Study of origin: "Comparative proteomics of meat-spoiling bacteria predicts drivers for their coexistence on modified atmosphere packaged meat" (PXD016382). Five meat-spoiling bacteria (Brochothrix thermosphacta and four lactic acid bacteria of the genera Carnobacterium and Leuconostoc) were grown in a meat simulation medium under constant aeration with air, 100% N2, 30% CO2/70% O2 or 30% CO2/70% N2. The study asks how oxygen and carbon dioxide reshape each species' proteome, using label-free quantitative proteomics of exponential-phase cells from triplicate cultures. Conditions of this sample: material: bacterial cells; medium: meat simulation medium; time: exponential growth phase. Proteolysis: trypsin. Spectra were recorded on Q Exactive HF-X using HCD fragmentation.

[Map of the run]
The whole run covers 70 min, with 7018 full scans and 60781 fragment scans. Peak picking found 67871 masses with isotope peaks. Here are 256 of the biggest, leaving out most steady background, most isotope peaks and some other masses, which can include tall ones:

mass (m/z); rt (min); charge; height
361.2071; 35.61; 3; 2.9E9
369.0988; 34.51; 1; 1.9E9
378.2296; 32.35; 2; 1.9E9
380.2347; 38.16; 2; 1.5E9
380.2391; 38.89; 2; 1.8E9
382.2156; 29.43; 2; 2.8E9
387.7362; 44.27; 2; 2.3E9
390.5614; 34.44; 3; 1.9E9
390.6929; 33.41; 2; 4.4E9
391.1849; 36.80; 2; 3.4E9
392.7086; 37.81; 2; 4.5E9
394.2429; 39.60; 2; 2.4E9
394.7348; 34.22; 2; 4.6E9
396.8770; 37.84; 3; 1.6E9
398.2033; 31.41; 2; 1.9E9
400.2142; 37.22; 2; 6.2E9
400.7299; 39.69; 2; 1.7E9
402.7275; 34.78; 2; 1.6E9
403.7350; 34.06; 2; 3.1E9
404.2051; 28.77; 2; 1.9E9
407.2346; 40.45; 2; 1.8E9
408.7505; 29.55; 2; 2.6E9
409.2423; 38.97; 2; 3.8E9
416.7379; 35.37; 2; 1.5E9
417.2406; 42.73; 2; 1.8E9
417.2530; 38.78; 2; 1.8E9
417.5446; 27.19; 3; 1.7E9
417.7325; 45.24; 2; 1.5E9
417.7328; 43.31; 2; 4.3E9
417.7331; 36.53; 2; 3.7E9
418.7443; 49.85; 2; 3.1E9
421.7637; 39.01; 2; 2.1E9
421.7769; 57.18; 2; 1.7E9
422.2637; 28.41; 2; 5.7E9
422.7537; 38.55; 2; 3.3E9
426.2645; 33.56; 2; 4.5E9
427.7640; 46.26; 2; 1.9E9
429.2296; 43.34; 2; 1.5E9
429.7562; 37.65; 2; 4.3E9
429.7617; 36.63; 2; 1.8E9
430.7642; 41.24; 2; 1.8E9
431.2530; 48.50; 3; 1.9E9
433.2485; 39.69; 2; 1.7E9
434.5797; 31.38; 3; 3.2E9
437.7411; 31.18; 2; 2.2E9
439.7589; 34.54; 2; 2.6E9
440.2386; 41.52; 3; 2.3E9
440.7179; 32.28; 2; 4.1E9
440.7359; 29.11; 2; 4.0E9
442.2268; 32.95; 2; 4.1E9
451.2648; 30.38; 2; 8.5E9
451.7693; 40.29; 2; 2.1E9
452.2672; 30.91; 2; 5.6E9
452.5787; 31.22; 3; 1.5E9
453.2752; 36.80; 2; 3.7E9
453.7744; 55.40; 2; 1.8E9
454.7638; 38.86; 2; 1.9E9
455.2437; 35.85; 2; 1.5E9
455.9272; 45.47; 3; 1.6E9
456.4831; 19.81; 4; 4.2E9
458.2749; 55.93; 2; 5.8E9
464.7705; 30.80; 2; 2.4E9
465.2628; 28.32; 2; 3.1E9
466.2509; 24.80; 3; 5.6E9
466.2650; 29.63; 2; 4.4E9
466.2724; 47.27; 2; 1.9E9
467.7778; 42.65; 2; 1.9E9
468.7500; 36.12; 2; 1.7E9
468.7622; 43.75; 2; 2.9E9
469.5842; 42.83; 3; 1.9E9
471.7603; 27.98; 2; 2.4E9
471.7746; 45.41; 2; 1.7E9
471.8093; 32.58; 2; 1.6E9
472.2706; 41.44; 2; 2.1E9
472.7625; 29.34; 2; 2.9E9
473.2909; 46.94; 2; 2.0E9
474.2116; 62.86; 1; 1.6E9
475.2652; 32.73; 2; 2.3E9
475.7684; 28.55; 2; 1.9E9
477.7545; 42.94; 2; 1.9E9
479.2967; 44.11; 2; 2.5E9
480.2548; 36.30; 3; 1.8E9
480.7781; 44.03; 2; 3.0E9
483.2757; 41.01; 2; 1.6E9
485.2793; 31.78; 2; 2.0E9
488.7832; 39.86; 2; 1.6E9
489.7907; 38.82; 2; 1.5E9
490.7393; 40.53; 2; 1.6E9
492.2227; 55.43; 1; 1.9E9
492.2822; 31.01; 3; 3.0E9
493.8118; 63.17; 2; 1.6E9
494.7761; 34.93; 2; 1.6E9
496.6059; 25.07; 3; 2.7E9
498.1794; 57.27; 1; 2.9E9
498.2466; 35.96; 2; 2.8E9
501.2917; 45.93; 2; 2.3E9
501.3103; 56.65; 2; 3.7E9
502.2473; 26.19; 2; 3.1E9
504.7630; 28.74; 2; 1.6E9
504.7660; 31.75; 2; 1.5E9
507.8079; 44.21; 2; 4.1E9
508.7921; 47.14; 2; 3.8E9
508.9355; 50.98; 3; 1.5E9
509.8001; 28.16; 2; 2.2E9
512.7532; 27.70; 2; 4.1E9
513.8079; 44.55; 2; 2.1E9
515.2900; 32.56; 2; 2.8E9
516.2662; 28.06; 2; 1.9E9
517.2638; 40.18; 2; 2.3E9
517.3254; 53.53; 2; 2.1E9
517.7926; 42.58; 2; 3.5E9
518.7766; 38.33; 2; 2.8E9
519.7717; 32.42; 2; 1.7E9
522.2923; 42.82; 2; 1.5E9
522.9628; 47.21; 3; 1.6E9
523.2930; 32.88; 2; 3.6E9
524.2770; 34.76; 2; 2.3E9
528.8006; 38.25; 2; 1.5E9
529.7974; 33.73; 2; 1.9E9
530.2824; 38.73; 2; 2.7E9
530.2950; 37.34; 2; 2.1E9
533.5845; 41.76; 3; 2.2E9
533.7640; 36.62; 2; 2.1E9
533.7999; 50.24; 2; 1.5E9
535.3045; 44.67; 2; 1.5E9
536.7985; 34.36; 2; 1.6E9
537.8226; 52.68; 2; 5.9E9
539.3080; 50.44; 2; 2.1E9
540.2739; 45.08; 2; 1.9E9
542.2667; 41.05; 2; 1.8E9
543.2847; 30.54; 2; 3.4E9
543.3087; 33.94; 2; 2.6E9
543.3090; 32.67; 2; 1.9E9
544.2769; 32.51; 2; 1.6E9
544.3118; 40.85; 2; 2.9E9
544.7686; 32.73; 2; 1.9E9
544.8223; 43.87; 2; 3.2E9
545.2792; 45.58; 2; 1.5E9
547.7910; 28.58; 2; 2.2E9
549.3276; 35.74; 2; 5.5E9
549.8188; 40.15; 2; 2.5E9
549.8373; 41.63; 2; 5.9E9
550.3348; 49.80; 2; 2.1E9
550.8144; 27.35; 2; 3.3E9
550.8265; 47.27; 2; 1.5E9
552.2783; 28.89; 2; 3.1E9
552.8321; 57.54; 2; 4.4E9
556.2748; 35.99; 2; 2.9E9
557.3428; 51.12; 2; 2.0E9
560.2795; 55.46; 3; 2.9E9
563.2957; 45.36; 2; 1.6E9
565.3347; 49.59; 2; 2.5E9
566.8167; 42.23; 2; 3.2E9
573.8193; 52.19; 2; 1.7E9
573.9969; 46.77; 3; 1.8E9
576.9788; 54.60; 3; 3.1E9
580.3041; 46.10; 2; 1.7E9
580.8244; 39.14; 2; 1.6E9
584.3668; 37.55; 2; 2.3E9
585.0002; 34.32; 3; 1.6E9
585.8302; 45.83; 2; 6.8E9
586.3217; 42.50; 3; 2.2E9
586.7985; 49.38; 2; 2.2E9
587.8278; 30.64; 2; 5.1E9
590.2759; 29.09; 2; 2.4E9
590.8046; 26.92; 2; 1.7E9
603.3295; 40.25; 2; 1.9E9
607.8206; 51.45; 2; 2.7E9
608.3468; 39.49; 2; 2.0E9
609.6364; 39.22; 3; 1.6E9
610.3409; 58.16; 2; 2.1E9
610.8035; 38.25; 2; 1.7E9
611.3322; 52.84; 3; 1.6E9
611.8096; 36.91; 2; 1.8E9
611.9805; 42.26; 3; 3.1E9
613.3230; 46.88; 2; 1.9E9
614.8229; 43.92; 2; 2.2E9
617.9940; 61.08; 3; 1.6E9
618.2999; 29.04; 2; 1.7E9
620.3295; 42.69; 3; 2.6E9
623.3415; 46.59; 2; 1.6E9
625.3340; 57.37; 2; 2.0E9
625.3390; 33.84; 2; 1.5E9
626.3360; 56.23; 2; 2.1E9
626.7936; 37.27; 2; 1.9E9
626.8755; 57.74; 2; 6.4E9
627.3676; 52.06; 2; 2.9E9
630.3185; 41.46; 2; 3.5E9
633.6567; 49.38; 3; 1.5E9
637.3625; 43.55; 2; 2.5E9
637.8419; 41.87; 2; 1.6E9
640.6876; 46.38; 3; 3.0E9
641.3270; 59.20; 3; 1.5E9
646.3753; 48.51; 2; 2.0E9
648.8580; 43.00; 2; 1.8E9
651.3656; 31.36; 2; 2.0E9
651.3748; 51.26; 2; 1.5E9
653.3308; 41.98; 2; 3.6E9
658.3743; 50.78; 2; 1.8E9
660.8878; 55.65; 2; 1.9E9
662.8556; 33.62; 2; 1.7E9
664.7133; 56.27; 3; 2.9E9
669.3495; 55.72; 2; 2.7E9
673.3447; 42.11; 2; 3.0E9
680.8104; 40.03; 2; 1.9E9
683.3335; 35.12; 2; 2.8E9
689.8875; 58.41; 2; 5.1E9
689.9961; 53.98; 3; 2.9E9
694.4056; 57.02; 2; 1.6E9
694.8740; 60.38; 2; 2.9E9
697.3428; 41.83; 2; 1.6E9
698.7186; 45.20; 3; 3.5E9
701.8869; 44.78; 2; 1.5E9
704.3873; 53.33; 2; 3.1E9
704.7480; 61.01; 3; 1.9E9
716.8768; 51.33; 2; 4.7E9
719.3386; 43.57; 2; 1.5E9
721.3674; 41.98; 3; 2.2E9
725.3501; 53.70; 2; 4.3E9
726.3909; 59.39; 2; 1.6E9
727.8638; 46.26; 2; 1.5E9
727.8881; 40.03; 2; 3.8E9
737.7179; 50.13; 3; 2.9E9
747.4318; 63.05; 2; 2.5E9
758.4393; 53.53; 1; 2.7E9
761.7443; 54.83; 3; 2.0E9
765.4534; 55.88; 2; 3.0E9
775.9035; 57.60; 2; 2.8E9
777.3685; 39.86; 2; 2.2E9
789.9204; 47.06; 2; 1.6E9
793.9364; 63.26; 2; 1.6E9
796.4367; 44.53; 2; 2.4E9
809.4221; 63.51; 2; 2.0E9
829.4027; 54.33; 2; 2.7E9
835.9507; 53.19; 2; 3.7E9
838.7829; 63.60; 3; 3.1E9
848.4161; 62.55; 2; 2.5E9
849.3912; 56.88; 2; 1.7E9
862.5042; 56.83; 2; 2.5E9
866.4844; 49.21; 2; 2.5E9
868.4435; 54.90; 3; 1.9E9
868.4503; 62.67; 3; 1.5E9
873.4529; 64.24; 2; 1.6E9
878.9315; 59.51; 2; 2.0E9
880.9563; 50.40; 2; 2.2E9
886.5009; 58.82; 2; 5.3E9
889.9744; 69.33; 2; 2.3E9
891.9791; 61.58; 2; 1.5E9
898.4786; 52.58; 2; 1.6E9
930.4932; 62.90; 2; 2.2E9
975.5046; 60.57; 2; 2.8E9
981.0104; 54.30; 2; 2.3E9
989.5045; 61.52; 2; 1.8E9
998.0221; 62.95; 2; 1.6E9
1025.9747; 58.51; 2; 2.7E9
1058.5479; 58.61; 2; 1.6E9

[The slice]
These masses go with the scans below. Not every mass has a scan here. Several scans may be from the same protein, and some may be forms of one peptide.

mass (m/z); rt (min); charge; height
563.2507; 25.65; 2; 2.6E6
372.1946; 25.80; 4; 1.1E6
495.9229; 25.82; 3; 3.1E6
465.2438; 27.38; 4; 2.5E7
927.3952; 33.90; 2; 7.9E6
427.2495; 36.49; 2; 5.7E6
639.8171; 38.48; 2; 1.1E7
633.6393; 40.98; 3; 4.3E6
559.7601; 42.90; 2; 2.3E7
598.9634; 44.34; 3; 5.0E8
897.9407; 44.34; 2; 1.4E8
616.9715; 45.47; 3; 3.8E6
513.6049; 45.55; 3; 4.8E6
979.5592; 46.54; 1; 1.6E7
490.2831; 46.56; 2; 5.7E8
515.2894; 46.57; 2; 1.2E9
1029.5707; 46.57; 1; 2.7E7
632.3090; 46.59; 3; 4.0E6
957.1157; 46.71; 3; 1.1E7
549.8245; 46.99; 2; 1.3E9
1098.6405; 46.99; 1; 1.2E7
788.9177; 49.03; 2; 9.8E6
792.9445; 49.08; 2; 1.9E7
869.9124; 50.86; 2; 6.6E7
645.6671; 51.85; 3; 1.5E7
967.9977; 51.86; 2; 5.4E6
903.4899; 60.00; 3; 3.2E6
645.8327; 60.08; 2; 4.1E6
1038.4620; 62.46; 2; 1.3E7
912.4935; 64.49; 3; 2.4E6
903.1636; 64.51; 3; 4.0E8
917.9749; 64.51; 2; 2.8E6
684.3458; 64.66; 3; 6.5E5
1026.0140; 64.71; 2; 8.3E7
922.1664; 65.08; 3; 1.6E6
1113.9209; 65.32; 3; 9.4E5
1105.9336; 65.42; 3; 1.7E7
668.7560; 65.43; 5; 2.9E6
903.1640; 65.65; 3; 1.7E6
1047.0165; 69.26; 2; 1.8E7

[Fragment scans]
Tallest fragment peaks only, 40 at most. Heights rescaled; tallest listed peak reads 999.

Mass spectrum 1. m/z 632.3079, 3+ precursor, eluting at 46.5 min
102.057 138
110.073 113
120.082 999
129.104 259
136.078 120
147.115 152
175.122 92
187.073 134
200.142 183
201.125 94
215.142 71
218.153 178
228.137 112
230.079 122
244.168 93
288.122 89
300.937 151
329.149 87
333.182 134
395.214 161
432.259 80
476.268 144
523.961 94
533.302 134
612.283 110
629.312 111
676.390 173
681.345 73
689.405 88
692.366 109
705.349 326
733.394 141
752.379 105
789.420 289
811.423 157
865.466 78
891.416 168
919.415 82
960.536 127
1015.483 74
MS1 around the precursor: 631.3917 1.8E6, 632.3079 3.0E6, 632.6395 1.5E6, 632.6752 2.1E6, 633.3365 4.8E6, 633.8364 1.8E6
What each peak is: 147.115 is y1 +K | 218.153 is y2 +A | 333.182 is y3 +D | 533.302 is y5 +TV | 705.349 is y7 +GD | 891.416 is y9 +GE | 200.142 is b2 +KA | 629.312 is b5 +WEN | 129.104 is y1-H2O | 201.125 is y2-NH3 | 612.283 is b5-NH3 | 187.073 is internal GE | 228.137 is internal NL | 102.057 is imm E | 120.082 is imm F
Likeliest peptide: KAWENLS[Formyl]FGEGDTVDAK (0.60)

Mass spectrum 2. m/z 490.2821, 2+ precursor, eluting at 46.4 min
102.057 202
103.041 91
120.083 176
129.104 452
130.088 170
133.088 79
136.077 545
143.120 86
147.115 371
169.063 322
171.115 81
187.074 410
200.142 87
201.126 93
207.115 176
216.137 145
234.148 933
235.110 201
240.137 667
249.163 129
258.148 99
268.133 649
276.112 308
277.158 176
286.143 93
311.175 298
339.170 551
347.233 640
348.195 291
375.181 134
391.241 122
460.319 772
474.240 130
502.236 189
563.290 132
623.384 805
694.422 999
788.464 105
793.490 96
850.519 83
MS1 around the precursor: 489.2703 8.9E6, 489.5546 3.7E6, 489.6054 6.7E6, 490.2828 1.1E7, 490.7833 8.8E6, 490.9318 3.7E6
What each peak is: 147.115 is y1 +K | 234.148 is y2 +S | 347.233 is y3 +L | 460.319 is y4 +L | 623.384 is y5 +Y | 694.422 is y6 +A | 793.490 is y7 +V | 850.519 is y8 +G | 187.074 is b2 +EG | 286.143 is b3 +V | 129.104 is y1-H2O | 130.088 is y1-NH3 | 216.137 is y2-H2O | 169.063 is b2-H2O | 268.133 is b3-H2O | 339.170 is b4-H2O | 502.236 is b5-H2O | 102.057 is a1 | 258.148 is a3 | 143.120 is internal VA-CO | 171.115 is internal VA | 201.126 is internal LS | 207.115 is internal AY-CO | 235.110 is internal AY | 249.163 is internal YL-CO | 277.158 is internal YL | 348.195 is internal AYL | 136.077 is imm Y
Likeliest peptide: EGVAYLLSK (0.99)

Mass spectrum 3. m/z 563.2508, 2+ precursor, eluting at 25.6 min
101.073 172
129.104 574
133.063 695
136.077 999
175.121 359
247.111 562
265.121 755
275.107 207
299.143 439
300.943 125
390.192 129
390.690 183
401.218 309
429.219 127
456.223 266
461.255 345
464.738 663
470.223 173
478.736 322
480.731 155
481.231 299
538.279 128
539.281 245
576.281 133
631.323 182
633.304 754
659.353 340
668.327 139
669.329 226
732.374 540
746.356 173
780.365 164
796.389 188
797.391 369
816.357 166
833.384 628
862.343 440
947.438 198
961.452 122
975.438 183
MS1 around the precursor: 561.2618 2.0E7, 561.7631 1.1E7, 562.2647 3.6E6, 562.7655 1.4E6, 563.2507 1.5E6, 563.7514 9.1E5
What each peak is: 133.063 is y1 +N | 631.323 is y5 | 746.356 is y6 +D | 833.384 is y7 +S | 816.357 is y7-NH3 | 275.107 is b2-H2O | 862.343 is b7-H2O | 265.121 is a2 | 136.077 is imm Y
Likeliest peptide: EYSDDRNIN (0.99)

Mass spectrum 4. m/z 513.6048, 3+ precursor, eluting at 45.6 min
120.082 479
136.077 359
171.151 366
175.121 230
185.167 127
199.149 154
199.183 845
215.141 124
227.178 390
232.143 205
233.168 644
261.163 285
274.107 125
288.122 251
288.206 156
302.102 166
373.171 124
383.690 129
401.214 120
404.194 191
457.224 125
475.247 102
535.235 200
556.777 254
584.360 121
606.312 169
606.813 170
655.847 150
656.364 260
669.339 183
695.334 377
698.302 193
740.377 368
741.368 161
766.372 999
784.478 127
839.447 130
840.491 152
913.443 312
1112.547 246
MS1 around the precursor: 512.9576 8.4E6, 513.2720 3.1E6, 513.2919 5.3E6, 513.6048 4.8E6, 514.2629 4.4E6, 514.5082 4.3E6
What each peak is: 175.121 is y1 +R | 232.143 is y2 +G | 404.194 is y4 +GD | 535.235 is y5 +M | 698.302 is y6 +Y | 136.077 is imm Y
Likeliest peptide: RLEGVTLAYMGDGR at M+1 (0.90)

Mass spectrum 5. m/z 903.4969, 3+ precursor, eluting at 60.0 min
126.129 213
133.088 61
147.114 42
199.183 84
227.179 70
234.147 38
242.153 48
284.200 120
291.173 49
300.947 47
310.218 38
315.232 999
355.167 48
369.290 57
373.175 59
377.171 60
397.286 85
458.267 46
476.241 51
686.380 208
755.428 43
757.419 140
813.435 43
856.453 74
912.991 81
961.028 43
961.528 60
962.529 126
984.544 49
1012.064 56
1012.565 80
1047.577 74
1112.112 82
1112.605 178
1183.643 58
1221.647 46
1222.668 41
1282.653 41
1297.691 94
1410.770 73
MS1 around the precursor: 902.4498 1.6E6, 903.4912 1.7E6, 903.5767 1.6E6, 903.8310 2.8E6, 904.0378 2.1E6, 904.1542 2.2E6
What each peak is: 147.114 is y1 +K | 234.147 is y2 +S | 1222.668 is y11 | 1410.770 is y13 +TS | 755.428 is y14^2+ +V | 856.453 is y16^2+ +SN[Deamidated] | 912.991 is y17^2+ +I | 962.529 is y18^2+ +V | 1012.064 is y19^2+ +V | 1047.577 is y20^2+ +A | 1112.112 is y21^2+ +E | 373.175 is b4 | 355.167 is b4-H2O | 1012.565 is y19^2+ 13C | 1112.605 is y21^2+ 13C
Likeliest peptide: IGDSIEAVVISN[Deamidated]VTSDKEGVAYLLSK (0.85)

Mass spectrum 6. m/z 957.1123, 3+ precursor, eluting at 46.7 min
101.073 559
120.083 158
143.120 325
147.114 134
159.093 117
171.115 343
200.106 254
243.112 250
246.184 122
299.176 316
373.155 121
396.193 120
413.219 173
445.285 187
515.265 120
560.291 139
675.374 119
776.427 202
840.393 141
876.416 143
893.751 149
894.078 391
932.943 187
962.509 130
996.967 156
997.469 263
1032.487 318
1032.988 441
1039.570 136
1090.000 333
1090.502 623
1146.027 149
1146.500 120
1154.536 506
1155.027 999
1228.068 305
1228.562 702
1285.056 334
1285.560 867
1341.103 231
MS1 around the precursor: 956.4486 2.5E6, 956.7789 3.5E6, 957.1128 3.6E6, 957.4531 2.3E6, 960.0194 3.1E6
What each peak is: none made
Likeliest peptide: no reliable match

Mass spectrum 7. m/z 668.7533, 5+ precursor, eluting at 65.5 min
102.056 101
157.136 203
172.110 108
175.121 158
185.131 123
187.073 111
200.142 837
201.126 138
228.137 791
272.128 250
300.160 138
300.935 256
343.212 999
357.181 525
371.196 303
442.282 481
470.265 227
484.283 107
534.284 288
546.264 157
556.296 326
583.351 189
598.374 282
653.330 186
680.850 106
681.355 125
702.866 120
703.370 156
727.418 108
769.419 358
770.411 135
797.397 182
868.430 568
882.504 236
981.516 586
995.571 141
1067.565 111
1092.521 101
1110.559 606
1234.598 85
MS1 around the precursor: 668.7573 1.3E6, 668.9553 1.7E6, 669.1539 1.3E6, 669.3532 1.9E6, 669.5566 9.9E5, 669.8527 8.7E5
What each peak is: 175.121 is y1 +R | 343.212 is y3 +PA | 172.110 is y3^2+ | 442.282 is y4 +V | 598.374 is y6 +GV | 727.418 is y7 +E | 653.330 is y13^2+ | 702.866 is y14^2+ +V | 272.128 is b3 +VGD | 371.196 is b4 +V | 470.265 is b5 +V | 583.351 is b6 +I | 769.419 is b8 +GE | 882.504 is b9 +L | 300.160 is internal IGE | 102.056 is imm E | 703.370 is y14^2+ 13C
Likeliest peptide: VGDVVIGELLAIDNDNQAVVGLPTGEEGVVPAR, carrying an aluminium ion in place of three protons (+23.958 Da) at an undetermined site (0.40)

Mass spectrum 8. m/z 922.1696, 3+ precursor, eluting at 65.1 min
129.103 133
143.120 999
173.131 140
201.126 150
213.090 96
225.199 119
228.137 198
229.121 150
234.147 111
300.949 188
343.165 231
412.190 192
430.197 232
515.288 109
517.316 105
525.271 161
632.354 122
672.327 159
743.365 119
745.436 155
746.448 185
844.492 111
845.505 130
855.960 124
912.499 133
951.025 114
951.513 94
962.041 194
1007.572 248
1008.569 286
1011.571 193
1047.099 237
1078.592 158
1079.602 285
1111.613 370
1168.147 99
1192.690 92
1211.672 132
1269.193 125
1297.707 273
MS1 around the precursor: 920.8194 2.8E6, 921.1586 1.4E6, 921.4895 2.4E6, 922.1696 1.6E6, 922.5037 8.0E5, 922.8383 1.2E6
What each peak is: 234.147 is y2 +SK | 855.960 is y16^2+ | 912.499 is y17^2+ +I | 962.041 is y18^2+ +V | 1011.571 is y19^2+ +V | 1047.099 is y20^2+ +A | 1111.613 is y21^2+ +E | 1168.147 is y22^2+ +I | 1211.672 is y23^2+ +S | 1269.193 is y24^2+ +D | 1297.707 is y25^2+ +G | 228.137 is b2 +[Carbamidomethyl]-IG | 343.165 is b3 +D | 430.197 is b4 +S | 672.327 is b6 +IE | 743.365 is b7 +A | 129.103 is y1-H2O | 412.190 is b4-H2O | 525.271 is b5-H2O | 143.120 is a1 | 173.131 is internal SI-CO | 201.126 is internal SI
Likeliest peptide: [Carbamidomethyl]-IGDSIEAVVISNVTSDKEGVAYLLSK (0.35)

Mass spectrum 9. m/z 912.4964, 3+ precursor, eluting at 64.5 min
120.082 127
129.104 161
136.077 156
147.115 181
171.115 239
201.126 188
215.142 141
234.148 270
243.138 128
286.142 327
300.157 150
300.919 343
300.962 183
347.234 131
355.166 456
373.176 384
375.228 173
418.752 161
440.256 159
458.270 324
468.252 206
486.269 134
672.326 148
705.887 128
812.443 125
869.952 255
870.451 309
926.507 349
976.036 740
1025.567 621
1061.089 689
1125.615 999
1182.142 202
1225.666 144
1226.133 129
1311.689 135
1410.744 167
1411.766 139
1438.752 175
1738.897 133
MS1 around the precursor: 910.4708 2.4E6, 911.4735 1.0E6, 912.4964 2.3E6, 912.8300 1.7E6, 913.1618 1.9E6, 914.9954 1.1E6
Against scan 5, the neutral mass is about 27.00 Da heavier. Recurring here: scan 5's b4, y1 and y2. Shifted by that mass, divided by the ion's charge: scan 5's y16^2+ to 869.952, y17^2+ to 926.507, y18^2+ to 976.036, y19^2+ to 1025.567, y20^2+ to 1061.089.
What each peak is: 147.115 is y1 +K | 234.148 is y2 +S | 347.234 is y3 +L | 705.887 is y13^2+ | 812.443 is y15^2+ +NV | 1738.897 is y16 +S[Formyl] | 869.952 is y16^2+ | 926.507 is y17^2+ +I | 976.036 is y18^2+ +V | 1025.567 is y19^2+ +V | 1061.089 is y20^2+ +A | 1125.615 is y21^2+ +E | 1182.142 is y22^2+ +I | 1225.666 is y23^2+ +S | 1311.689 is y25^2+ +GD | 171.115 is b2 +IG | 286.142 is b3 +D | 373.176 is b4 +S | 486.269 is b5 +I | 129.104 is y1-H2O | 355.166 is b4-H2O | 468.252 is b5-H2O | 870.451 is b17-NH3^2+ | 458.270 is a5 | 201.126 is internal SI | 215.142 is internal IE-CO | 243.138 is internal IE | 300.157 is internal EAV | 136.077 is imm Y
Likeliest peptide: IGDSIEAVVIS[Formyl]NVTSDKEGVAYLLSK (0.80); alternatively IGDSIEAVVISNVTS[Formyl]DKEGVAYLLSK (0.05)
The peaks do not settle the modification site.

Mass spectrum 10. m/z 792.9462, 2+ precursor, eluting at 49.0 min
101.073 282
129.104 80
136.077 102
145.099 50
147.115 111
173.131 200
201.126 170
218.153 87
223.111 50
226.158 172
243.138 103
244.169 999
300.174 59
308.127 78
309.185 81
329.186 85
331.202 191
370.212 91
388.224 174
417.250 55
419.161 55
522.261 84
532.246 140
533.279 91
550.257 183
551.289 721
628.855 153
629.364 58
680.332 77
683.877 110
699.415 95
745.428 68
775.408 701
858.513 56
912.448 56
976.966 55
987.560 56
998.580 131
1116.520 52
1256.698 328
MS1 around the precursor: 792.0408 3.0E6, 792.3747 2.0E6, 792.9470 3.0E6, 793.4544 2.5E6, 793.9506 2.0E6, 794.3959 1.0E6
What each peak is: 147.115 is y1 +K | 417.250 is y4 +AAQ | 745.428 is y7 +QSL | 858.513 is y8 +I | 987.560 is y9 +E | 1256.698 is y12 +PTA | 628.855 is y12^2+ | 201.126 is b2 +SL | 329.186 is b3 +Q | 129.104 is y1-H2O | 683.877 is y13-H2O^2+ | 173.131 is a2 | 101.073 is imm Q
Likeliest peptide: SLQPTAEIQSLAAQK (0.98)

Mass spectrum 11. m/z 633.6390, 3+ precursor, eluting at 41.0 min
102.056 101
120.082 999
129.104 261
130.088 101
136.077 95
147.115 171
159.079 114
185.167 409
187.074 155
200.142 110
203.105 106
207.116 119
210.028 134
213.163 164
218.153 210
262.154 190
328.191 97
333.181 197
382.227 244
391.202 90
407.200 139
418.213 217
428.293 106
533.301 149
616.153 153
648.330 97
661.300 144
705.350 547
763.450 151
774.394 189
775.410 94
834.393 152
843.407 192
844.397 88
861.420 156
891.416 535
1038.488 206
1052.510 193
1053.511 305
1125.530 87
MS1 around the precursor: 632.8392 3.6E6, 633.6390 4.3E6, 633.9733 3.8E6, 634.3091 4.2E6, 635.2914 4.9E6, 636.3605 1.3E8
What each peak is: 147.115 is y1 +K | 218.153 is y2 +A | 333.181 is y3 +D | 533.301 is y5 +TV | 648.330 is y6 +D | 705.350 is y7 +G | 834.393 is y8 +E | 891.416 is y9 +G | 1038.488 is y10 +F | 200.142 is b2 +KA | 418.213 is b3 +W[Dioxidation] | 661.300 is b5 +EN | 774.394 is b6 +L | 861.420 is b7 +S | 129.104 is y1-H2O | 130.088 is y1-NH3 | 843.407 is b7-H2O | 844.397 is b7-NH3 | 159.079 is internal GE-CO | 187.074 is internal GE | 102.056 is imm E | 120.082 is imm F
Likeliest peptide: KAW[Dioxidation]ENLSFGEGDTVDAK (0.85)

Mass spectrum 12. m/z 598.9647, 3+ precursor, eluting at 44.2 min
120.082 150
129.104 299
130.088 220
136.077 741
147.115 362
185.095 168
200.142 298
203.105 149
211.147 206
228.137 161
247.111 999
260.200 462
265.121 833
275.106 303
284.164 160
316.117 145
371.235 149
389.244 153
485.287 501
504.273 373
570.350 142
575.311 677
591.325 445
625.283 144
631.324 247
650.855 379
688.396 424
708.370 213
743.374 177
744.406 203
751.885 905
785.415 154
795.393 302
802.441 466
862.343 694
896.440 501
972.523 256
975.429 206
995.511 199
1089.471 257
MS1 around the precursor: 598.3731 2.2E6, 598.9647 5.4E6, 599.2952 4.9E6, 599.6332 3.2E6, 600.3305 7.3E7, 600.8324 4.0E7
What each peak is: 147.115 is y1 +K | 260.200 is y2 +L | 389.244 is y3 +E | 504.273 is y4 +D | 575.311 is y5 +A | 688.396 is y6 +L | 802.441 is y7 +N | 650.855 is y11^2+ | 708.370 is y12^2+ +D | 751.885 is y13^2+ +S | 129.104 is y1-H2O | 130.088 is y1-NH3 | 371.235 is y3-H2O | 785.415 is y7-NH3 | 743.374 is y13-NH3^2+ | 275.106 is b2-H2O | 862.343 is b7-H2O | 975.429 is b8-H2O | 1089.471 is b9-H2O | 265.121 is a2 | 200.142 is internal NI-CO | 228.137 is internal NI | 316.117 is internal ADE | 136.077 is imm Y
Likeliest peptide: EYSDDRNINLADELK (0.99)

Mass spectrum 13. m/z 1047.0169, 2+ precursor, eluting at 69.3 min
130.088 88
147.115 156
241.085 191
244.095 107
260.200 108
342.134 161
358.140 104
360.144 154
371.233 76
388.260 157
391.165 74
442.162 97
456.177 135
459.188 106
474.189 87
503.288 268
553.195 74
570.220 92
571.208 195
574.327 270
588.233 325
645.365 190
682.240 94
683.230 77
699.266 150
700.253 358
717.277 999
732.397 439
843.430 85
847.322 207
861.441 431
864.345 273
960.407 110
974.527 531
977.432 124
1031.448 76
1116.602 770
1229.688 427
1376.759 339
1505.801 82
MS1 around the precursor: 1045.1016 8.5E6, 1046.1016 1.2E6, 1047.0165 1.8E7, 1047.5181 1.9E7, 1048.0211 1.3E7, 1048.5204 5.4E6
What each peak is: 147.115 is y1 +K | 260.200 is y2 +I | 388.260 is y3 +Q | 503.288 is y4 +D | 574.327 is y5 +A | 645.365 is y6 +A | 732.397 is y7 +S | 861.441 is y8 +E | 974.527 is y9 +L | 1116.602 is y11 +AA | 1229.688 is y12 +L | 1376.759 is y13 +F | 1505.801 is y14 +E | 360.144 is b3 +[Acetyl]-SET | 474.189 is b4 +N | 588.233 is b5 +N | 717.277 is b6 +E | 864.345 is b7 +F | 977.432 is b8 +L | 130.088 is y1-NH3 | 371.233 is y3-NH3 | 843.430 is y8-H2O | 241.085 is b2-H2O | 342.134 is b3-H2O | 456.177 is b4-H2O | 570.220 is b5-H2O | 571.208 is b5-NH3 | 699.266 is b6-H2O | 700.253 is b6-NH3 | 847.322 is b7-NH3 | 960.407 is b8-NH3 | 1031.448 is b9-NH3 | 244.095 is internal NE | 358.140 is internal NNE | 391.165 is internal NEF | 459.188 is internal ETNN
Likeliest peptide: [Acetyl]-SETNNEFLAALESAADQIK (0.99)

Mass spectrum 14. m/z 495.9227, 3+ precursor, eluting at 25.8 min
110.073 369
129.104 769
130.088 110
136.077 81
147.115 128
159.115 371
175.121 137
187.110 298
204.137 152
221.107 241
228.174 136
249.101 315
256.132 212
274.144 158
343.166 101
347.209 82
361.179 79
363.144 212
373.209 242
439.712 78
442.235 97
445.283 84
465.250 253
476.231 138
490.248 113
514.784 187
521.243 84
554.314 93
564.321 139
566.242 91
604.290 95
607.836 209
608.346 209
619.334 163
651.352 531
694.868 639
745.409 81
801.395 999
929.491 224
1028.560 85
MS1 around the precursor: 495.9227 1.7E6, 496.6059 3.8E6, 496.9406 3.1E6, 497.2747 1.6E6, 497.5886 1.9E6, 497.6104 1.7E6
What each peak is: 147.115 is y1 +K | 204.137 is y2 +G | 445.283 is y4 +LQ | 608.346 is y5 +Y | 745.409 is y6 +H | 373.209 is y6^2+ | 619.334 is y10^2+ | 249.101 is b2 +[Gln->pyro-Glu]-QH | 363.144 is b3 +N | 476.231 is b4 +I | 604.290 is b5 +Q | 439.712 is b7^2+ +HH | 521.243 is b8^2+ +Y | 129.104 is y1-H2O | 130.088 is y1-NH3 | 187.110 is y2-NH3 | 221.107 is a2 | 490.248 is precursor-NH3^3+ | 110.073 is imm H | 136.077 is imm Y
Likeliest peptide: [Gln->pyro-Glu]-QHNIQHHYLQGK (0.99)
Probably co-isolated: VSSSVVKPNNEATR (3+, m/z 496.60): 175.121 is y1 | 274.144 is b3 | 347.209 is y3 | 361.179 is b4 | 801.395 is y7 | 929.491 is y8 | 1028.560 is y9

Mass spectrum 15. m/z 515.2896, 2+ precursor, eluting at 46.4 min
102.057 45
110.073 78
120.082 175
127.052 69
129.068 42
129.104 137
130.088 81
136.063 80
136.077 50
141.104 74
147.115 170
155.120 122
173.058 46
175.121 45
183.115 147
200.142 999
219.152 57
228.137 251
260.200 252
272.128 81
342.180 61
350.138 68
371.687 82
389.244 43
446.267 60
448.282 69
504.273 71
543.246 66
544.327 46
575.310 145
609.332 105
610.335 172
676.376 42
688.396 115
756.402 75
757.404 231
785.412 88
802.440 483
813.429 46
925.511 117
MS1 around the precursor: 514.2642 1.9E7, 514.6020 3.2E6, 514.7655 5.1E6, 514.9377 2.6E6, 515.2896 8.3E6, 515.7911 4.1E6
Against scan 12, this peptide measures about 765.31 Da lighter. Shared peaks include that scan's y1, y2, y3, y4, y5, y6 and y7.
What each peak is: 147.115 is y1 +K | 260.200 is y2 +L | 389.244 is y3 +E | 504.273 is y4 +D | 575.310 is y5 +A | 688.396 is y6 +L | 802.440 is y7 +N | 228.137 is b2 +NI | 342.180 is b3 +N | 129.104 is y1-H2O | 130.088 is y1-NH3 | 785.412 is y7-NH3 | 200.142 is a2 | 102.057 is imm E
Likeliest peptide: NINLADELK (0.99)

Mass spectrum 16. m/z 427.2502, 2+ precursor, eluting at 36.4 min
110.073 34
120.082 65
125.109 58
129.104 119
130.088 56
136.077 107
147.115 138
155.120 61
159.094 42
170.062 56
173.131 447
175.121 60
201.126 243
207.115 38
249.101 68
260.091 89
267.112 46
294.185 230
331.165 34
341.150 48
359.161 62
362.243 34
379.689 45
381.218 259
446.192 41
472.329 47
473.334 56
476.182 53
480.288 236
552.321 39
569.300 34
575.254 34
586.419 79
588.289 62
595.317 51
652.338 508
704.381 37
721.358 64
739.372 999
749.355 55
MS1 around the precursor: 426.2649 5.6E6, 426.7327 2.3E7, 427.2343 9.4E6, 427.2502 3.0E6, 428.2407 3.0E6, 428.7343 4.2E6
What each peak is: none made
Likeliest peptide: no reliable match

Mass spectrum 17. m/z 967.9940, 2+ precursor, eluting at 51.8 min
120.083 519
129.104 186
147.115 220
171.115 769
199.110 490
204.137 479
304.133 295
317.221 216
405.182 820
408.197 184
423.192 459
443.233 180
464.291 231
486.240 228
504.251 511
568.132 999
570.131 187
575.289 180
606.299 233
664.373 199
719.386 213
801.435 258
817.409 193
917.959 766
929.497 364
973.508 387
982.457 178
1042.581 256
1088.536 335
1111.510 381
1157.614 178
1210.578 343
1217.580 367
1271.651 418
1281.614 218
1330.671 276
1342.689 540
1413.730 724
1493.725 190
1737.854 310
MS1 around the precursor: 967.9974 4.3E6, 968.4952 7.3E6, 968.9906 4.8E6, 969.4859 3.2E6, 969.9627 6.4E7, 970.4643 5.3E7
What each peak is: 147.115 is y1 +K | 204.137 is y2 +G | 317.221 is y3 +L | 464.291 is y4 +F | 664.373 is y6 +AE | 801.435 is y7 +H | 929.497 is y9 +GA | 1042.581 is y10 +L | 1157.614 is y11 +D | 1271.651 is y12 +N | 1342.689 is y13 +A | 1413.730 is y14 +A | 423.192 is b4 | 129.104 is y1-H2O | 304.133 is b3-H2O | 405.182 is b4-H2O | 504.251 is b5-H2O | 575.289 is b6-H2O | 171.115 is internal VA | 120.083 is imm F
Likeliest peptide: SSFTVAANDLGAHAEFLGK (0.99)

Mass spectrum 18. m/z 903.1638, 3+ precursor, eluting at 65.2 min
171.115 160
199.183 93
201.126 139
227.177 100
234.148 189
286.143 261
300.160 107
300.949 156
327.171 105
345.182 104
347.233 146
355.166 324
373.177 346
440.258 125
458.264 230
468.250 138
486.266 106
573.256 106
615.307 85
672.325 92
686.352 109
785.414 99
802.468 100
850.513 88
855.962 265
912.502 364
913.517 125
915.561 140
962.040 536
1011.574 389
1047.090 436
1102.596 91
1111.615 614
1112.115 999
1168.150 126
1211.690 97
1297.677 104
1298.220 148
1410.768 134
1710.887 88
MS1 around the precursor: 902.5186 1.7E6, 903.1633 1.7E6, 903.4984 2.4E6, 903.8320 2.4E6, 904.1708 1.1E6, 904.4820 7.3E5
Relative to scan 5, the neutral mass is about 1.00 Da lighter. The peaks in common include scan 5's b4, y2 and y13. Moved by the same mass, divided by the ion's charge: scan 5's y16^2+ to 855.962, y17^2+ to 912.502, y18^2+ to 962.040, y19^2+ to 1011.574, y20^2+ to 1047.090.
What each peak is: 234.148 is y2 +SK | 347.233 is y3 +L | 850.513 is y8 | 1410.768 is y13 | 855.962 is y16^2+ +SNV | 912.502 is y17^2+ +I | 962.040 is y18^2+ +V | 1011.574 is y19^2+ +V | 1047.090 is y20^2+ +A | 1111.615 is y21^2+ +E | 1168.150 is y22^2+ +I | 171.115 is b2 +IG | 286.143 is b3 +D | 373.177 is b4 +S | 486.266 is b5 +I | 615.307 is b6 +E | 686.352 is b7 +A | 785.414 is b8 +V | 1102.596 is y21-H2O^2+ | 355.166 is b4-H2O | 468.250 is b5-H2O | 345.182 is a4 | 458.264 is a5 | 199.183 is internal LL-CO | 201.126 is internal SI | 227.177 is internal LL | 300.160 is internal EAV | 1112.115 is y21^2+ 13C
Likeliest peptide: IGDSIEAVVISNVTSDKEGVAYLLSK (0.99)

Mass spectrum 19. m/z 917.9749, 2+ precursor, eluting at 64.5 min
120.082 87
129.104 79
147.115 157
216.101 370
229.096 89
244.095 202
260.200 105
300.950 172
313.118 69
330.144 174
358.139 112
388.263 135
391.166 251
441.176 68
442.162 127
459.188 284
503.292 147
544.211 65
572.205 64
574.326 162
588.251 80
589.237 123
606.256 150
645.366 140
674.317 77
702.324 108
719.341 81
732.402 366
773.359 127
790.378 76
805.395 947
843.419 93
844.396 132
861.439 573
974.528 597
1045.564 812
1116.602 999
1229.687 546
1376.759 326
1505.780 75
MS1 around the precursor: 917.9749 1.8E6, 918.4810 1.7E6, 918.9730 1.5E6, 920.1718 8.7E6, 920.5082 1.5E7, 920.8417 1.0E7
Against scan 13, this peptide measures about 258.08 Da lighter. The peaks in common include that scan's y5, y6, y7, y8, y9, y11, y12 and y13. Moved by the same mass: scan 13's b4 to 216.101 (b2 here), b5 to 330.144 (b3 here), b6 to 459.188 (b4 here), b7 to 606.256 (b5 here), b8 to 719.341 (b6 here).
What each peak is: 147.115 is y1 +K | 260.200 is y2 +I | 388.263 is y3 +Q | 503.292 is y4 +D | 574.326 is y5 +A | 645.366 is y6 +A | 732.402 is y7 +S | 861.439 is y8 +E | 974.528 is y9 +L | 1045.564 is y10 +A | 1116.602 is y11 +A | 1229.687 is y12 +L | 1376.759 is y13 +F | 216.101 is b2 +TN | 330.144 is b3 +N | 459.188 is b4 +E | 606.256 is b5 +F | 719.341 is b6 +L | 790.378 is b7 +A | 129.104 is y1-H2O | 843.419 is y8-H2O | 313.118 is b3-NH3 | 441.176 is b4-H2O | 442.162 is b4-NH3 | 588.251 is b5-H2O | 589.237 is b5-NH3 | 702.324 is b6-NH3 | 773.359 is b7-NH3 | 844.396 is b8-NH3 | 229.096 is internal NN | 244.095 is internal NE | 358.139 is internal NNE | 391.166 is internal NEF | 120.082 is imm F
Likeliest peptide: TNNEFLAALESAADQIK (0.99)

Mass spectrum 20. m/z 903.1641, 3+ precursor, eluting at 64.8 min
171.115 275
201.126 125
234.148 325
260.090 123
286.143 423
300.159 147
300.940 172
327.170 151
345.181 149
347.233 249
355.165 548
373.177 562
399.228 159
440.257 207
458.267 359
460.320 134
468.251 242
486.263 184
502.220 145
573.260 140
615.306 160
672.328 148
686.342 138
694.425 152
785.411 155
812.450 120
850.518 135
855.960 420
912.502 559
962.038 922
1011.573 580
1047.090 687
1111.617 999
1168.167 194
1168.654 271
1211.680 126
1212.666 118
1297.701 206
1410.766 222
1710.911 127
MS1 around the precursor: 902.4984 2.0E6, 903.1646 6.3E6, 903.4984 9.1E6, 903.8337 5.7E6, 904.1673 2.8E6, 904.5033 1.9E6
Same precursor as scan 18 and at about the same time. Shared peaks include scan 18's y13, y16^2+, y17^2+, y18^2+, y19^2+, y20^2+, y21^2+ and y22^2+.
What each peak is: 234.148 is y2 +SK | 347.233 is y3 +L | 460.320 is y4 +L | 694.425 is y6 +AY | 850.518 is y8 +GV | 1410.766 is y13 | 812.450 is y15^2+ +NV | 1710.911 is y16 +S | 855.960 is y16^2+ | 912.502 is y17^2+ +I | 962.038 is y18^2+ +V | 1011.573 is y19^2+ +V | 1047.090 is y20^2+ +A | 1111.617 is y21^2+ +E | 1168.167 is y22^2+ +I | 1211.680 is y23^2+ +S | 171.115 is b2 +IG | 286.143 is b3 +D | 373.177 is b4 +S | 486.263 is b5 +I | 615.306 is b6 +E | 686.342 is b7 +A | 785.411 is b8 +V | 355.165 is b4-H2O | 468.251 is b5-H2O | 345.181 is a4 | 458.267 is a5 | 201.126 is internal SI | 260.090 is internal GDS | 300.159 is internal EAV | 399.228 is internal EAVV
Likeliest peptide: IGDSIEAVVISNVTSDKEGVAYLLSK (0.99)

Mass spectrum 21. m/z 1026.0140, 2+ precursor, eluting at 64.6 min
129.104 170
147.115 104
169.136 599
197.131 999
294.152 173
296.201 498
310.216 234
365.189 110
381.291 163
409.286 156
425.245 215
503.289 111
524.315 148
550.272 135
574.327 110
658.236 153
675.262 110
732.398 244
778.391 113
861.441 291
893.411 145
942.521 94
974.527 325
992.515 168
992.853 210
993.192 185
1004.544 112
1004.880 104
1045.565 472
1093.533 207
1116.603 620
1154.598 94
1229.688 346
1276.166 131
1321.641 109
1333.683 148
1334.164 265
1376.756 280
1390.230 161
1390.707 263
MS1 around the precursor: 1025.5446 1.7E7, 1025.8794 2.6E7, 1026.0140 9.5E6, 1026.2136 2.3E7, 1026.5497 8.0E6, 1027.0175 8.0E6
Relative to scan 13, this peptide measures about 42.01 Da lighter. Recurring here: that scan's y4, y5, y7, y8, y9, y11, y12 and y13. Moved by the same mass: that scan's b6 to 675.262.
What each peak is: 147.115 is y1 +K | 503.289 is y4 +DQI | 574.327 is y5 +A | 732.398 is y7 +SA | 861.441 is y8 +E | 974.527 is y9 +L | 1045.565 is y10 +A | 1116.603 is y11 +A | 1229.688 is y12 +L | 1376.756 is y13 +F | 675.262 is b6 | 129.104 is y1-H2O | 658.236 is b6-NH3
Likeliest peptide: SETNNEFLAALESAADQIK (0.99)
Probably co-isolated: VPVIDGSVTELTATLEKEVTVDEVNAAM[Oxidation]K (3+, m/z 1025.55): 197.131 is b2 | 294.152 is y2 | 296.201 is b3 | 365.189 is y3 | 409.286 is b4 | 524.315 is b5 | 550.272 is y5 | 778.391 is y7 | 893.411 is y8 | 1093.533 is y10 | 1321.641 is y12

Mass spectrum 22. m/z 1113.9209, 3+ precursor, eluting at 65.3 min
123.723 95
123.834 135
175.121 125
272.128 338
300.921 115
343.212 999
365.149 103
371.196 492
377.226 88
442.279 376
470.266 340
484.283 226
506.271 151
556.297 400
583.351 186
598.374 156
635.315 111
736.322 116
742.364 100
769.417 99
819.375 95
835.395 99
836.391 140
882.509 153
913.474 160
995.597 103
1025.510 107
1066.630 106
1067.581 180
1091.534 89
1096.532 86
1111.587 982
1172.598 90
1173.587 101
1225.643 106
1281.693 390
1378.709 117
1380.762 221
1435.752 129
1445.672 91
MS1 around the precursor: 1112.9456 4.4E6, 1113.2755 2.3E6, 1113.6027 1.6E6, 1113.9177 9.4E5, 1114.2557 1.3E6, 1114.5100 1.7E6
What each peak is: 175.121 is y1 +R | 343.212 is y3 +PA | 442.279 is y4 +V | 598.374 is y6 +GV | 913.474 is y9 +GEE | 1111.587 is y11 +PT | 556.297 is y11^2+ | 1281.693 is y13 +GL | 1380.762 is y14 +V | 1435.752 is y28^2+ | 272.128 is b3 +VGD | 371.196 is b4 +V | 470.266 is b5 +V | 583.351 is b6 +I | 769.417 is b8 +GE | 882.509 is b9 +L | 995.597 is b10 +L | 1066.630 is b11 +A
Likeliest peptide: VGDVVIGELLAIDNDNQAVVGLPTGEEGVVPAR with an aluminium ion in place of three protons (+23.958 Da); the site is not settled (0.90)

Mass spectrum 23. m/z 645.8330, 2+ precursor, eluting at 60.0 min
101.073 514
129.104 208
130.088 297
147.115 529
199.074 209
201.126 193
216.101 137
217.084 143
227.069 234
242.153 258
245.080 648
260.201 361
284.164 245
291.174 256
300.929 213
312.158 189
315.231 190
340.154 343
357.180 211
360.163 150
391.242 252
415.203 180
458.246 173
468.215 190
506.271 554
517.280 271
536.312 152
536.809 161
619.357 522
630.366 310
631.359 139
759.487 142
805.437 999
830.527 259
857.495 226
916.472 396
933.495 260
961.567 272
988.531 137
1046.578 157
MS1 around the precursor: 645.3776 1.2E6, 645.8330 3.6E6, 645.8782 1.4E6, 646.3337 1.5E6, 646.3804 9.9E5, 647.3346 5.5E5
What each peak is: 147.115 is y1 +K | 260.201 is y2 +I | 391.242 is y3 +M | 506.271 is y4 +D | 619.357 is y5 +L | 805.437 is y6 +W | 933.495 is y7 +Q | 1046.578 is y8 +L | 245.080 is b2 +ED | 129.104 is y1-H2O | 130.088 is y1-NH3 | 916.472 is y7-NH3 | 458.246 is y7-H2O^2+ | 227.069 is b2-H2O | 340.154 is b3-H2O | 468.215 is b4-H2O | 217.084 is a2 | 242.153 is internal LQ | 357.180 is internal DLQ | 360.163 is internal LDM | 415.203 is internal WLD | 101.073 is imm Q
Likeliest peptide: EDLQWLDMIK (0.99)
Probably co-isolated: STLMNIIGGLDR (2+, m/z 645.36): 517.280 is y5 | 630.366 is y6 | 857.495 is y8 | 988.531 is y9

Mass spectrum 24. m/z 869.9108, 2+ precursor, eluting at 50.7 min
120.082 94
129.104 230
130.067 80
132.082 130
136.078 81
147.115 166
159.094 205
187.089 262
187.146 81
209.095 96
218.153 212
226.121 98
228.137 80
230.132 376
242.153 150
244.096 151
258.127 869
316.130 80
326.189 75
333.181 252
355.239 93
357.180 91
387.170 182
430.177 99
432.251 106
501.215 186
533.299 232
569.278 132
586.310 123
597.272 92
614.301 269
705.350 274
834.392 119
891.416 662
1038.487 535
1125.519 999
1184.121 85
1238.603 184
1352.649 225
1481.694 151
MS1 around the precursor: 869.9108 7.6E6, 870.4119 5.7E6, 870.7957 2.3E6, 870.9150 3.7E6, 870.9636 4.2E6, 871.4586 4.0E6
Compared with scan 11, the neutral mass is about 160.09 Da lighter. Recurring here: scan 11's y1, y2, y3, y5, y7, y8, y9 and y10. Shifted by that mass: that scan's b3 to 258.127 (b2 here), b5 to 501.215 (b4 here), b6 to 614.301 (b5 here).
What each peak is: 147.115 is y1 +K | 218.153 is y2 +A | 333.181 is y3 +D | 432.251 is y4 +V | 533.299 is y5 +T | 705.350 is y7 +GD | 834.392 is y8 +E | 891.416 is y9 +G | 1038.487 is y10 +F | 1125.519 is y11 +S | 1238.603 is y12 +L | 1352.649 is y13 +N | 1481.694 is y14 +E | 258.127 is b2 +AW | 387.170 is b3 +E | 501.215 is b4 +N | 614.301 is b5 +L | 129.104 is y1-H2O | 597.272 is b5-NH3 | 230.132 is a2 | 586.310 is a5 | 228.137 is internal NL | 244.096 is internal EN | 316.130 is internal WE | 357.180 is internal ENL | 430.177 is internal WEN | 120.082 is imm F | 159.094 is imm W
Likeliest peptide: AWENLSFGEGDTVDAK (0.99)

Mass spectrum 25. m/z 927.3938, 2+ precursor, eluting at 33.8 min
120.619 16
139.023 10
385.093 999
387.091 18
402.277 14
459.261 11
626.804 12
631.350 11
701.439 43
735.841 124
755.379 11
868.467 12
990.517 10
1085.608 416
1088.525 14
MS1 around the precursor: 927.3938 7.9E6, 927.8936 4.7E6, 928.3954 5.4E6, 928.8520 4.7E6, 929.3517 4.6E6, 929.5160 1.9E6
What each peak is: none made
Likeliest peptide: not identified

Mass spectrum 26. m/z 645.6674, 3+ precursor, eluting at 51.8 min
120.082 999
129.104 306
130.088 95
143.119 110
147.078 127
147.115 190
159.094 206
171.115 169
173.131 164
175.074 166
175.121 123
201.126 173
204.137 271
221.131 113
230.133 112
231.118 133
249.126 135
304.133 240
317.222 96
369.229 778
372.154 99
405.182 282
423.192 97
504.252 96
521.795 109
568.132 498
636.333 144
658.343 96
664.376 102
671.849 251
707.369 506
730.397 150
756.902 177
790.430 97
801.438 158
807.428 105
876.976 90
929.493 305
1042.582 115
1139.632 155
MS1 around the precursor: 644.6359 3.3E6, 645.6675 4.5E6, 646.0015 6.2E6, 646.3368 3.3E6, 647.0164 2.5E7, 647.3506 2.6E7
The same neutral mass as scan 17, in a different charge state and at about the same time. Recurring here: scan 17's b4, y1, y2, y3, y6, y7, y9 and y10.
What each peak is: 147.115 is y1 +K | 204.137 is y2 +G | 317.222 is y3 +L | 664.376 is y6 +AEF | 801.438 is y7 +H | 929.493 is y9 +GA | 1042.582 is y10 +L | 521.795 is y10^2+ | 636.333 is y12^2+ +ND | 671.849 is y13^2+ +A | 707.369 is y14^2+ +A | 756.902 is y15^2+ +V | 807.428 is y16^2+ +T | 175.074 is b2 +SS | 423.192 is b4 +FT | 129.104 is y1-H2O | 130.088 is y1-NH3 | 304.133 is b3-H2O | 405.182 is b4-H2O | 504.252 is b5-H2O | 147.078 is a2 | 143.119 is internal VA-CO | 171.115 is internal VA | 173.131 is internal TV-CO | 201.126 is internal TV | 221.131 is internal FT-CO | 231.118 is internal FT-H2O | 249.126 is internal FT | 372.154 is internal AAND | 120.082 is imm F
Likeliest peptide: SSFTVAANDLGAHAEFLGK (0.99)

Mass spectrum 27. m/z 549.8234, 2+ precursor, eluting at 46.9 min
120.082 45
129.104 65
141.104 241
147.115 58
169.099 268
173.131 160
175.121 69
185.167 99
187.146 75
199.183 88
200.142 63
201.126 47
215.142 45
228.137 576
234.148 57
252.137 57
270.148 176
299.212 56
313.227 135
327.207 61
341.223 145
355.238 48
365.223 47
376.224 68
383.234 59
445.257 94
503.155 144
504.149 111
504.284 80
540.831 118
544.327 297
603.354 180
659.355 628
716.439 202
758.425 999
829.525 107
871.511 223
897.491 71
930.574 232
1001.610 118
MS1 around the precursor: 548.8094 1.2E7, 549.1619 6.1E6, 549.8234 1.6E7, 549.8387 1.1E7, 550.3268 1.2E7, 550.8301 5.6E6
What each peak is: 175.121 is y1 +R | 445.257 is y4 +NGV | 544.327 is y5 +V | 659.355 is y6 +D | 758.425 is y7 +V | 871.511 is y8 +I | 228.137 is b3 +GGL | 341.223 is b4 +I | 200.142 is a3 | 313.227 is a4
Likeliest peptide: GGLIVDVNGVR (0.99)

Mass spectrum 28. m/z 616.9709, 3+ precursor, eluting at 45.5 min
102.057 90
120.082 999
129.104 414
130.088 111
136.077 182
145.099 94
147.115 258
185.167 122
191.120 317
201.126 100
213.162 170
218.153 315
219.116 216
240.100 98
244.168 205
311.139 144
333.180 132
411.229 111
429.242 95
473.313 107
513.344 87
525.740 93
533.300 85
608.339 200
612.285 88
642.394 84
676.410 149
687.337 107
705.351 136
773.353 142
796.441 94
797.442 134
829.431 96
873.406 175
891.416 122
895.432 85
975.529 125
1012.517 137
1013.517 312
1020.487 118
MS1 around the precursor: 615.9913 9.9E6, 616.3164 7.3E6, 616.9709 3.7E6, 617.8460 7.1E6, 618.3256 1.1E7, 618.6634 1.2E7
What each peak is: 147.115 is y1 +K | 218.153 is y2 +A | 333.180 is y3 +D | 533.300 is y5 +TV | 705.351 is y7 +GD | 873.406 is y9 +GE[Dehydrated] | 829.431 is b7 | 129.104 is y1-H2O | 130.088 is y1-NH3 | 201.126 is y2-NH3 | 687.337 is y7-H2O | 612.285 is b5-NH3 | 102.057 is imm E | 120.082 is imm F
Likeliest peptide: KAWENLSFGE[Dehydrated]GDTVDAK (0.30); alternatively KAWENLSFGEGD[Dehydrated]TVDAK (0.05)
The peaks do not settle the modification site.

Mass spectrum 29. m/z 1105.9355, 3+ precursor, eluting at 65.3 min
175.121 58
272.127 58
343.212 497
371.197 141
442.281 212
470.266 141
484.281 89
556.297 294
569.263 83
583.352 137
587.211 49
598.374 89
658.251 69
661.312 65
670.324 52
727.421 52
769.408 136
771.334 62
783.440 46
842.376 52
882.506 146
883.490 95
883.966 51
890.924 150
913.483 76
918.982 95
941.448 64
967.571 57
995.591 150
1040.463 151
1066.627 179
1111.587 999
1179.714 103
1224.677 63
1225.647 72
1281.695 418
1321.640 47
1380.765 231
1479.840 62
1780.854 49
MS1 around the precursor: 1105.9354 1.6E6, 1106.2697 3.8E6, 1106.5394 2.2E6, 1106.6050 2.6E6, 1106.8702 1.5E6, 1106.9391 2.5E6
Against scan 22, this peptide measures about 23.96 Da lighter. The peaks in common include scan 22's y3, y4, y6, y9, y11, y11^2+, y13 and y14.
What each peak is: 175.121 is y1 +R | 343.212 is y3 +PA | 442.281 is y4 +V | 598.374 is y6 +GV | 727.421 is y7 +E | 913.483 is y9 +GE | 1111.587 is y11 +PT | 556.297 is y11^2+ | 1224.677 is y12 +L | 1281.695 is y13 +G | 1380.765 is y14 +V | 1479.840 is y15 +V | 272.127 is b3 +VGD | 371.197 is b4 +V | 470.266 is b5 +V | 583.352 is b6 +I | 882.506 is b9 +GEL | 995.591 is b10 +L | 1066.627 is b11 +A | 1179.714 is b12 +I
Likeliest peptide: VGDVVIGELLAIDNDNQAVVGLPTGEEGVVPAR (0.99)

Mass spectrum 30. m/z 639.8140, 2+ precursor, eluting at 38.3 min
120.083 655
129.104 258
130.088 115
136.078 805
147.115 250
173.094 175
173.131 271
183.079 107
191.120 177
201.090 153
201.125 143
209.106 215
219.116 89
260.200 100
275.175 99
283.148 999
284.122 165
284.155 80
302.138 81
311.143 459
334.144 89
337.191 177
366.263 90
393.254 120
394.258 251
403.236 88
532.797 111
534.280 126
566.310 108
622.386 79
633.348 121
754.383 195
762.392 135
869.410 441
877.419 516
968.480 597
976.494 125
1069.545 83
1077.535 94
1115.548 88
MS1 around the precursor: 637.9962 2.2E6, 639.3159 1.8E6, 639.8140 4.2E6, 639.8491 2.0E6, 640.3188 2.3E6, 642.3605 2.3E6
What each peak is: 147.115 is y1 +K | 275.175 is y3 +GA | 403.236 is y4 +Q | 754.383 is y7 +STY | 869.410 is y8 +D | 968.480 is y9 +V | 1115.548 is y10 +F | 311.143 is b2 +YF | 129.104 is y1-H2O | 130.088 is y1-NH3 | 201.125 is y2-NH3 | 283.148 is a2 | 302.138 is internal VDS | 120.083 is imm F | 136.078 is imm Y
Likeliest peptide: YFVDSTYQGAK (0.99)

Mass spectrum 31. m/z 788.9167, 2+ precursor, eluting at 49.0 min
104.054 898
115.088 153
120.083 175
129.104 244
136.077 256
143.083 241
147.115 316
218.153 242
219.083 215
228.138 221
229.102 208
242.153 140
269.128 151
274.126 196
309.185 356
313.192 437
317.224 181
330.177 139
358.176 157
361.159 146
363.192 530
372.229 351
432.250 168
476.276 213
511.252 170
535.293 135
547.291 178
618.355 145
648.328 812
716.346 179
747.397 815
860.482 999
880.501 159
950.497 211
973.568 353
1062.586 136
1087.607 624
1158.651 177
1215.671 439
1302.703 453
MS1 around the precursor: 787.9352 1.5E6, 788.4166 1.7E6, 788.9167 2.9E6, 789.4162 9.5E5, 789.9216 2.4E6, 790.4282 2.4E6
What each peak is: 147.115 is y1 +K | 218.153 is y2 +A | 317.224 is y3 +V | 432.250 is y4 +D | 648.328 is y6 +TD | 747.397 is y7 +V | 860.482 is y8 +L | 973.568 is y9 +L | 1087.607 is y10 +N | 1158.651 is y11 +A | 1215.671 is y12 +G | 1302.703 is y13 +S | 143.083 is b2 +AA | 274.126 is b3 +M | 361.159 is b4 +S | 716.346 is b8 | 129.104 is y1-H2O | 115.088 is a2 | 219.083 is internal MS | 228.138 is internal NL | 104.054 is imm M
Likeliest peptide: AAMSGANLLVTDDVAK at M+1 (0.99)

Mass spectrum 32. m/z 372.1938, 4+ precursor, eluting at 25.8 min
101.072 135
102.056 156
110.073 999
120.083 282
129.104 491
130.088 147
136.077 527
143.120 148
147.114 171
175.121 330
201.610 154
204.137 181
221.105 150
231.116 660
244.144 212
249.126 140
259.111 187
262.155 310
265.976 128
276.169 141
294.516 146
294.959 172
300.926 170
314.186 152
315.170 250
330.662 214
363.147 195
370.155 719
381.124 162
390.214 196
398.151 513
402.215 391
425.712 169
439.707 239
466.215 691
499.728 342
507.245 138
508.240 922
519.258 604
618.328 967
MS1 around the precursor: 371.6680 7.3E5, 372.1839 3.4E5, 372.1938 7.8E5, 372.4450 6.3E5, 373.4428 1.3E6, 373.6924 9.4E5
Same neutral mass as scan 14, in a different charge state and at about the same time. Shared peaks include scan 14's b3, b7^2+, y1 and y2.
What each peak is: 147.114 is y1 +K | 204.137 is y2 +G | 363.147 is b3 +[Gln->pyro-Glu]-QHN | 439.707 is b7^2+ | 130.088 is y1-NH3 | 315.170 is y3-NH3 | 221.105 is a2 | 101.072 is imm Q | 110.073 is imm H | 136.077 is imm Y
Likeliest peptide: [Gln->pyro-Glu]-QHNIQHHYLQGK (0.90)

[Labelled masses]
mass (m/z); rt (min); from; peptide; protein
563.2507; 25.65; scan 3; EYSDDRNIN; rpsA
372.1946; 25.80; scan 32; [Gln->pyro-Glu]-QHNIQHHYLQGK; argF
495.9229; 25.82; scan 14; [Gln->pyro-Glu]-QHNIQHHYLQGK; argF
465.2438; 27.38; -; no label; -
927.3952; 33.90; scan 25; no label; -
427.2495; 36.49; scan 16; no label; -
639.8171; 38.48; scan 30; YFVDSTYQGAK; MerR family transcriptional regulator (A0AB35FZS9)
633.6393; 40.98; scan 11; KAW[Dioxidation]ENLSFGEGDTVDAK; rpsA
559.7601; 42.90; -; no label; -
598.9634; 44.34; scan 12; EYSDDRNINLADELK; rpsA
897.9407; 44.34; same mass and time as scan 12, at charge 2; EYSDDRNINLADELK; rpsA
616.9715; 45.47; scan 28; KAWENLSFGE[Dehydrated]GDTVDAK (only a guess); rpsA, if the peptide is right
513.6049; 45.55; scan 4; RLEGVTLAYMGDGR at M+1; argF
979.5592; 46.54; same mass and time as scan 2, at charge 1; EGVAYLLSK; rpsA
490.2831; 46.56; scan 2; EGVAYLLSK; rpsA
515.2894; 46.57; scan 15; NINLADELK; rpsA
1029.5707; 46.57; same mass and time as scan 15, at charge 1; NINLADELK; rpsA
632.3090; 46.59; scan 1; KAWENLS[Formyl]FGEGDTVDAK (uncertain); rpsA, if the peptide is right
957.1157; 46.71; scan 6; no label; -
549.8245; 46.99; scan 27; GGLIVDVNGVR; rpsA
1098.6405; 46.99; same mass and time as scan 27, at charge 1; GGLIVDVNGVR; rpsA
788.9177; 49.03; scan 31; AAMSGANLLVTDDVAK at M+1; argF
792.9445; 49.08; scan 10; SLQPTAEIQSLAAQK; argF
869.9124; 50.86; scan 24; AWENLSFGEGDTVDAK; rpsA
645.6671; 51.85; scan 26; SSFTVAANDLGAHAEFLGK; argF
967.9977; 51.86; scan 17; SSFTVAANDLGAHAEFLGK; argF
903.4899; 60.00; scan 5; IGDSIEAVVISN[Deamidated]VTSDKEGVAYLLSK; rpsA
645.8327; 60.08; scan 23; EDLQWLDMIK; MerR family transcriptional regulator (A0AB35FZS9)
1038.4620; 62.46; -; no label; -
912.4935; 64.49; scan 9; IGDSIEAVVIS[Formyl]NVTSDKEGVAYLLSK (site uncertain); rpsA
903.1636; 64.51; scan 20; IGDSIEAVVISNVTSDKEGVAYLLSK; rpsA
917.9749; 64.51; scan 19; TNNEFLAALESAADQIK; rpsA
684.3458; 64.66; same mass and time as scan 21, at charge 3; SETNNEFLAALESAADQIK; rpsA
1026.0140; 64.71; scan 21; SETNNEFLAALESAADQIK; rpsA
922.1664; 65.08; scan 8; [Carbamidomethyl]-IGDSIEAVVISNVTSDKEGVAYLLSK (only a guess); rpsA, if the peptide is right
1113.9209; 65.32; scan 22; VGDVVIGELLAIDNDNQAVVGLPTGEEGVVPAR and an aluminium ion in place of three protons (+23.958 Da), position not fixed by the fragments; rpsA
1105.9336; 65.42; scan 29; VGDVVIGELLAIDNDNQAVVGLPTGEEGVVPAR; rpsA
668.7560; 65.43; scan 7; VGDVVIGELLAIDNDNQAVVGLPTGEEGVVPAR with an aluminium ion in place of three protons (+23.958 Da); the site is not settled (only a guess); rpsA, if the peptide is right
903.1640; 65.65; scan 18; IGDSIEAVVISNVTSDKEGVAYLLSK; rpsA
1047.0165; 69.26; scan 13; [Acetyl]-SETNNEFLAALESAADQIK; rpsA

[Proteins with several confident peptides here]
- Scans 2, 3, 5, 9, 11, 12, 13, 15, 18, 19, 20, 21, 22, 24, 27 and 29: 11 peptides of 30S ribosomal protein S1 (rpsA, A0AB35G0T7). These scans cover residues 2-94, 101-117 and 124-134 of its 397 residues. Scans 1, 7, 8 and 28 may belong here too.
- Scans 4, 10, 14, 17, 26, 31 and 32: 5 peptides of Ornithine carbamoyltransferase (argF, A0AB35FXC5). These scans cover residues 36-47, 62-80, 152-165 and 190-220 of its 337 residues.
- Scans 23 and 30: 2 peptides of MerR family transcriptional regulator (KII88_04645, A0AB35FZS9). These scans cover residues 51-60 and 74-84 of its 125 residues.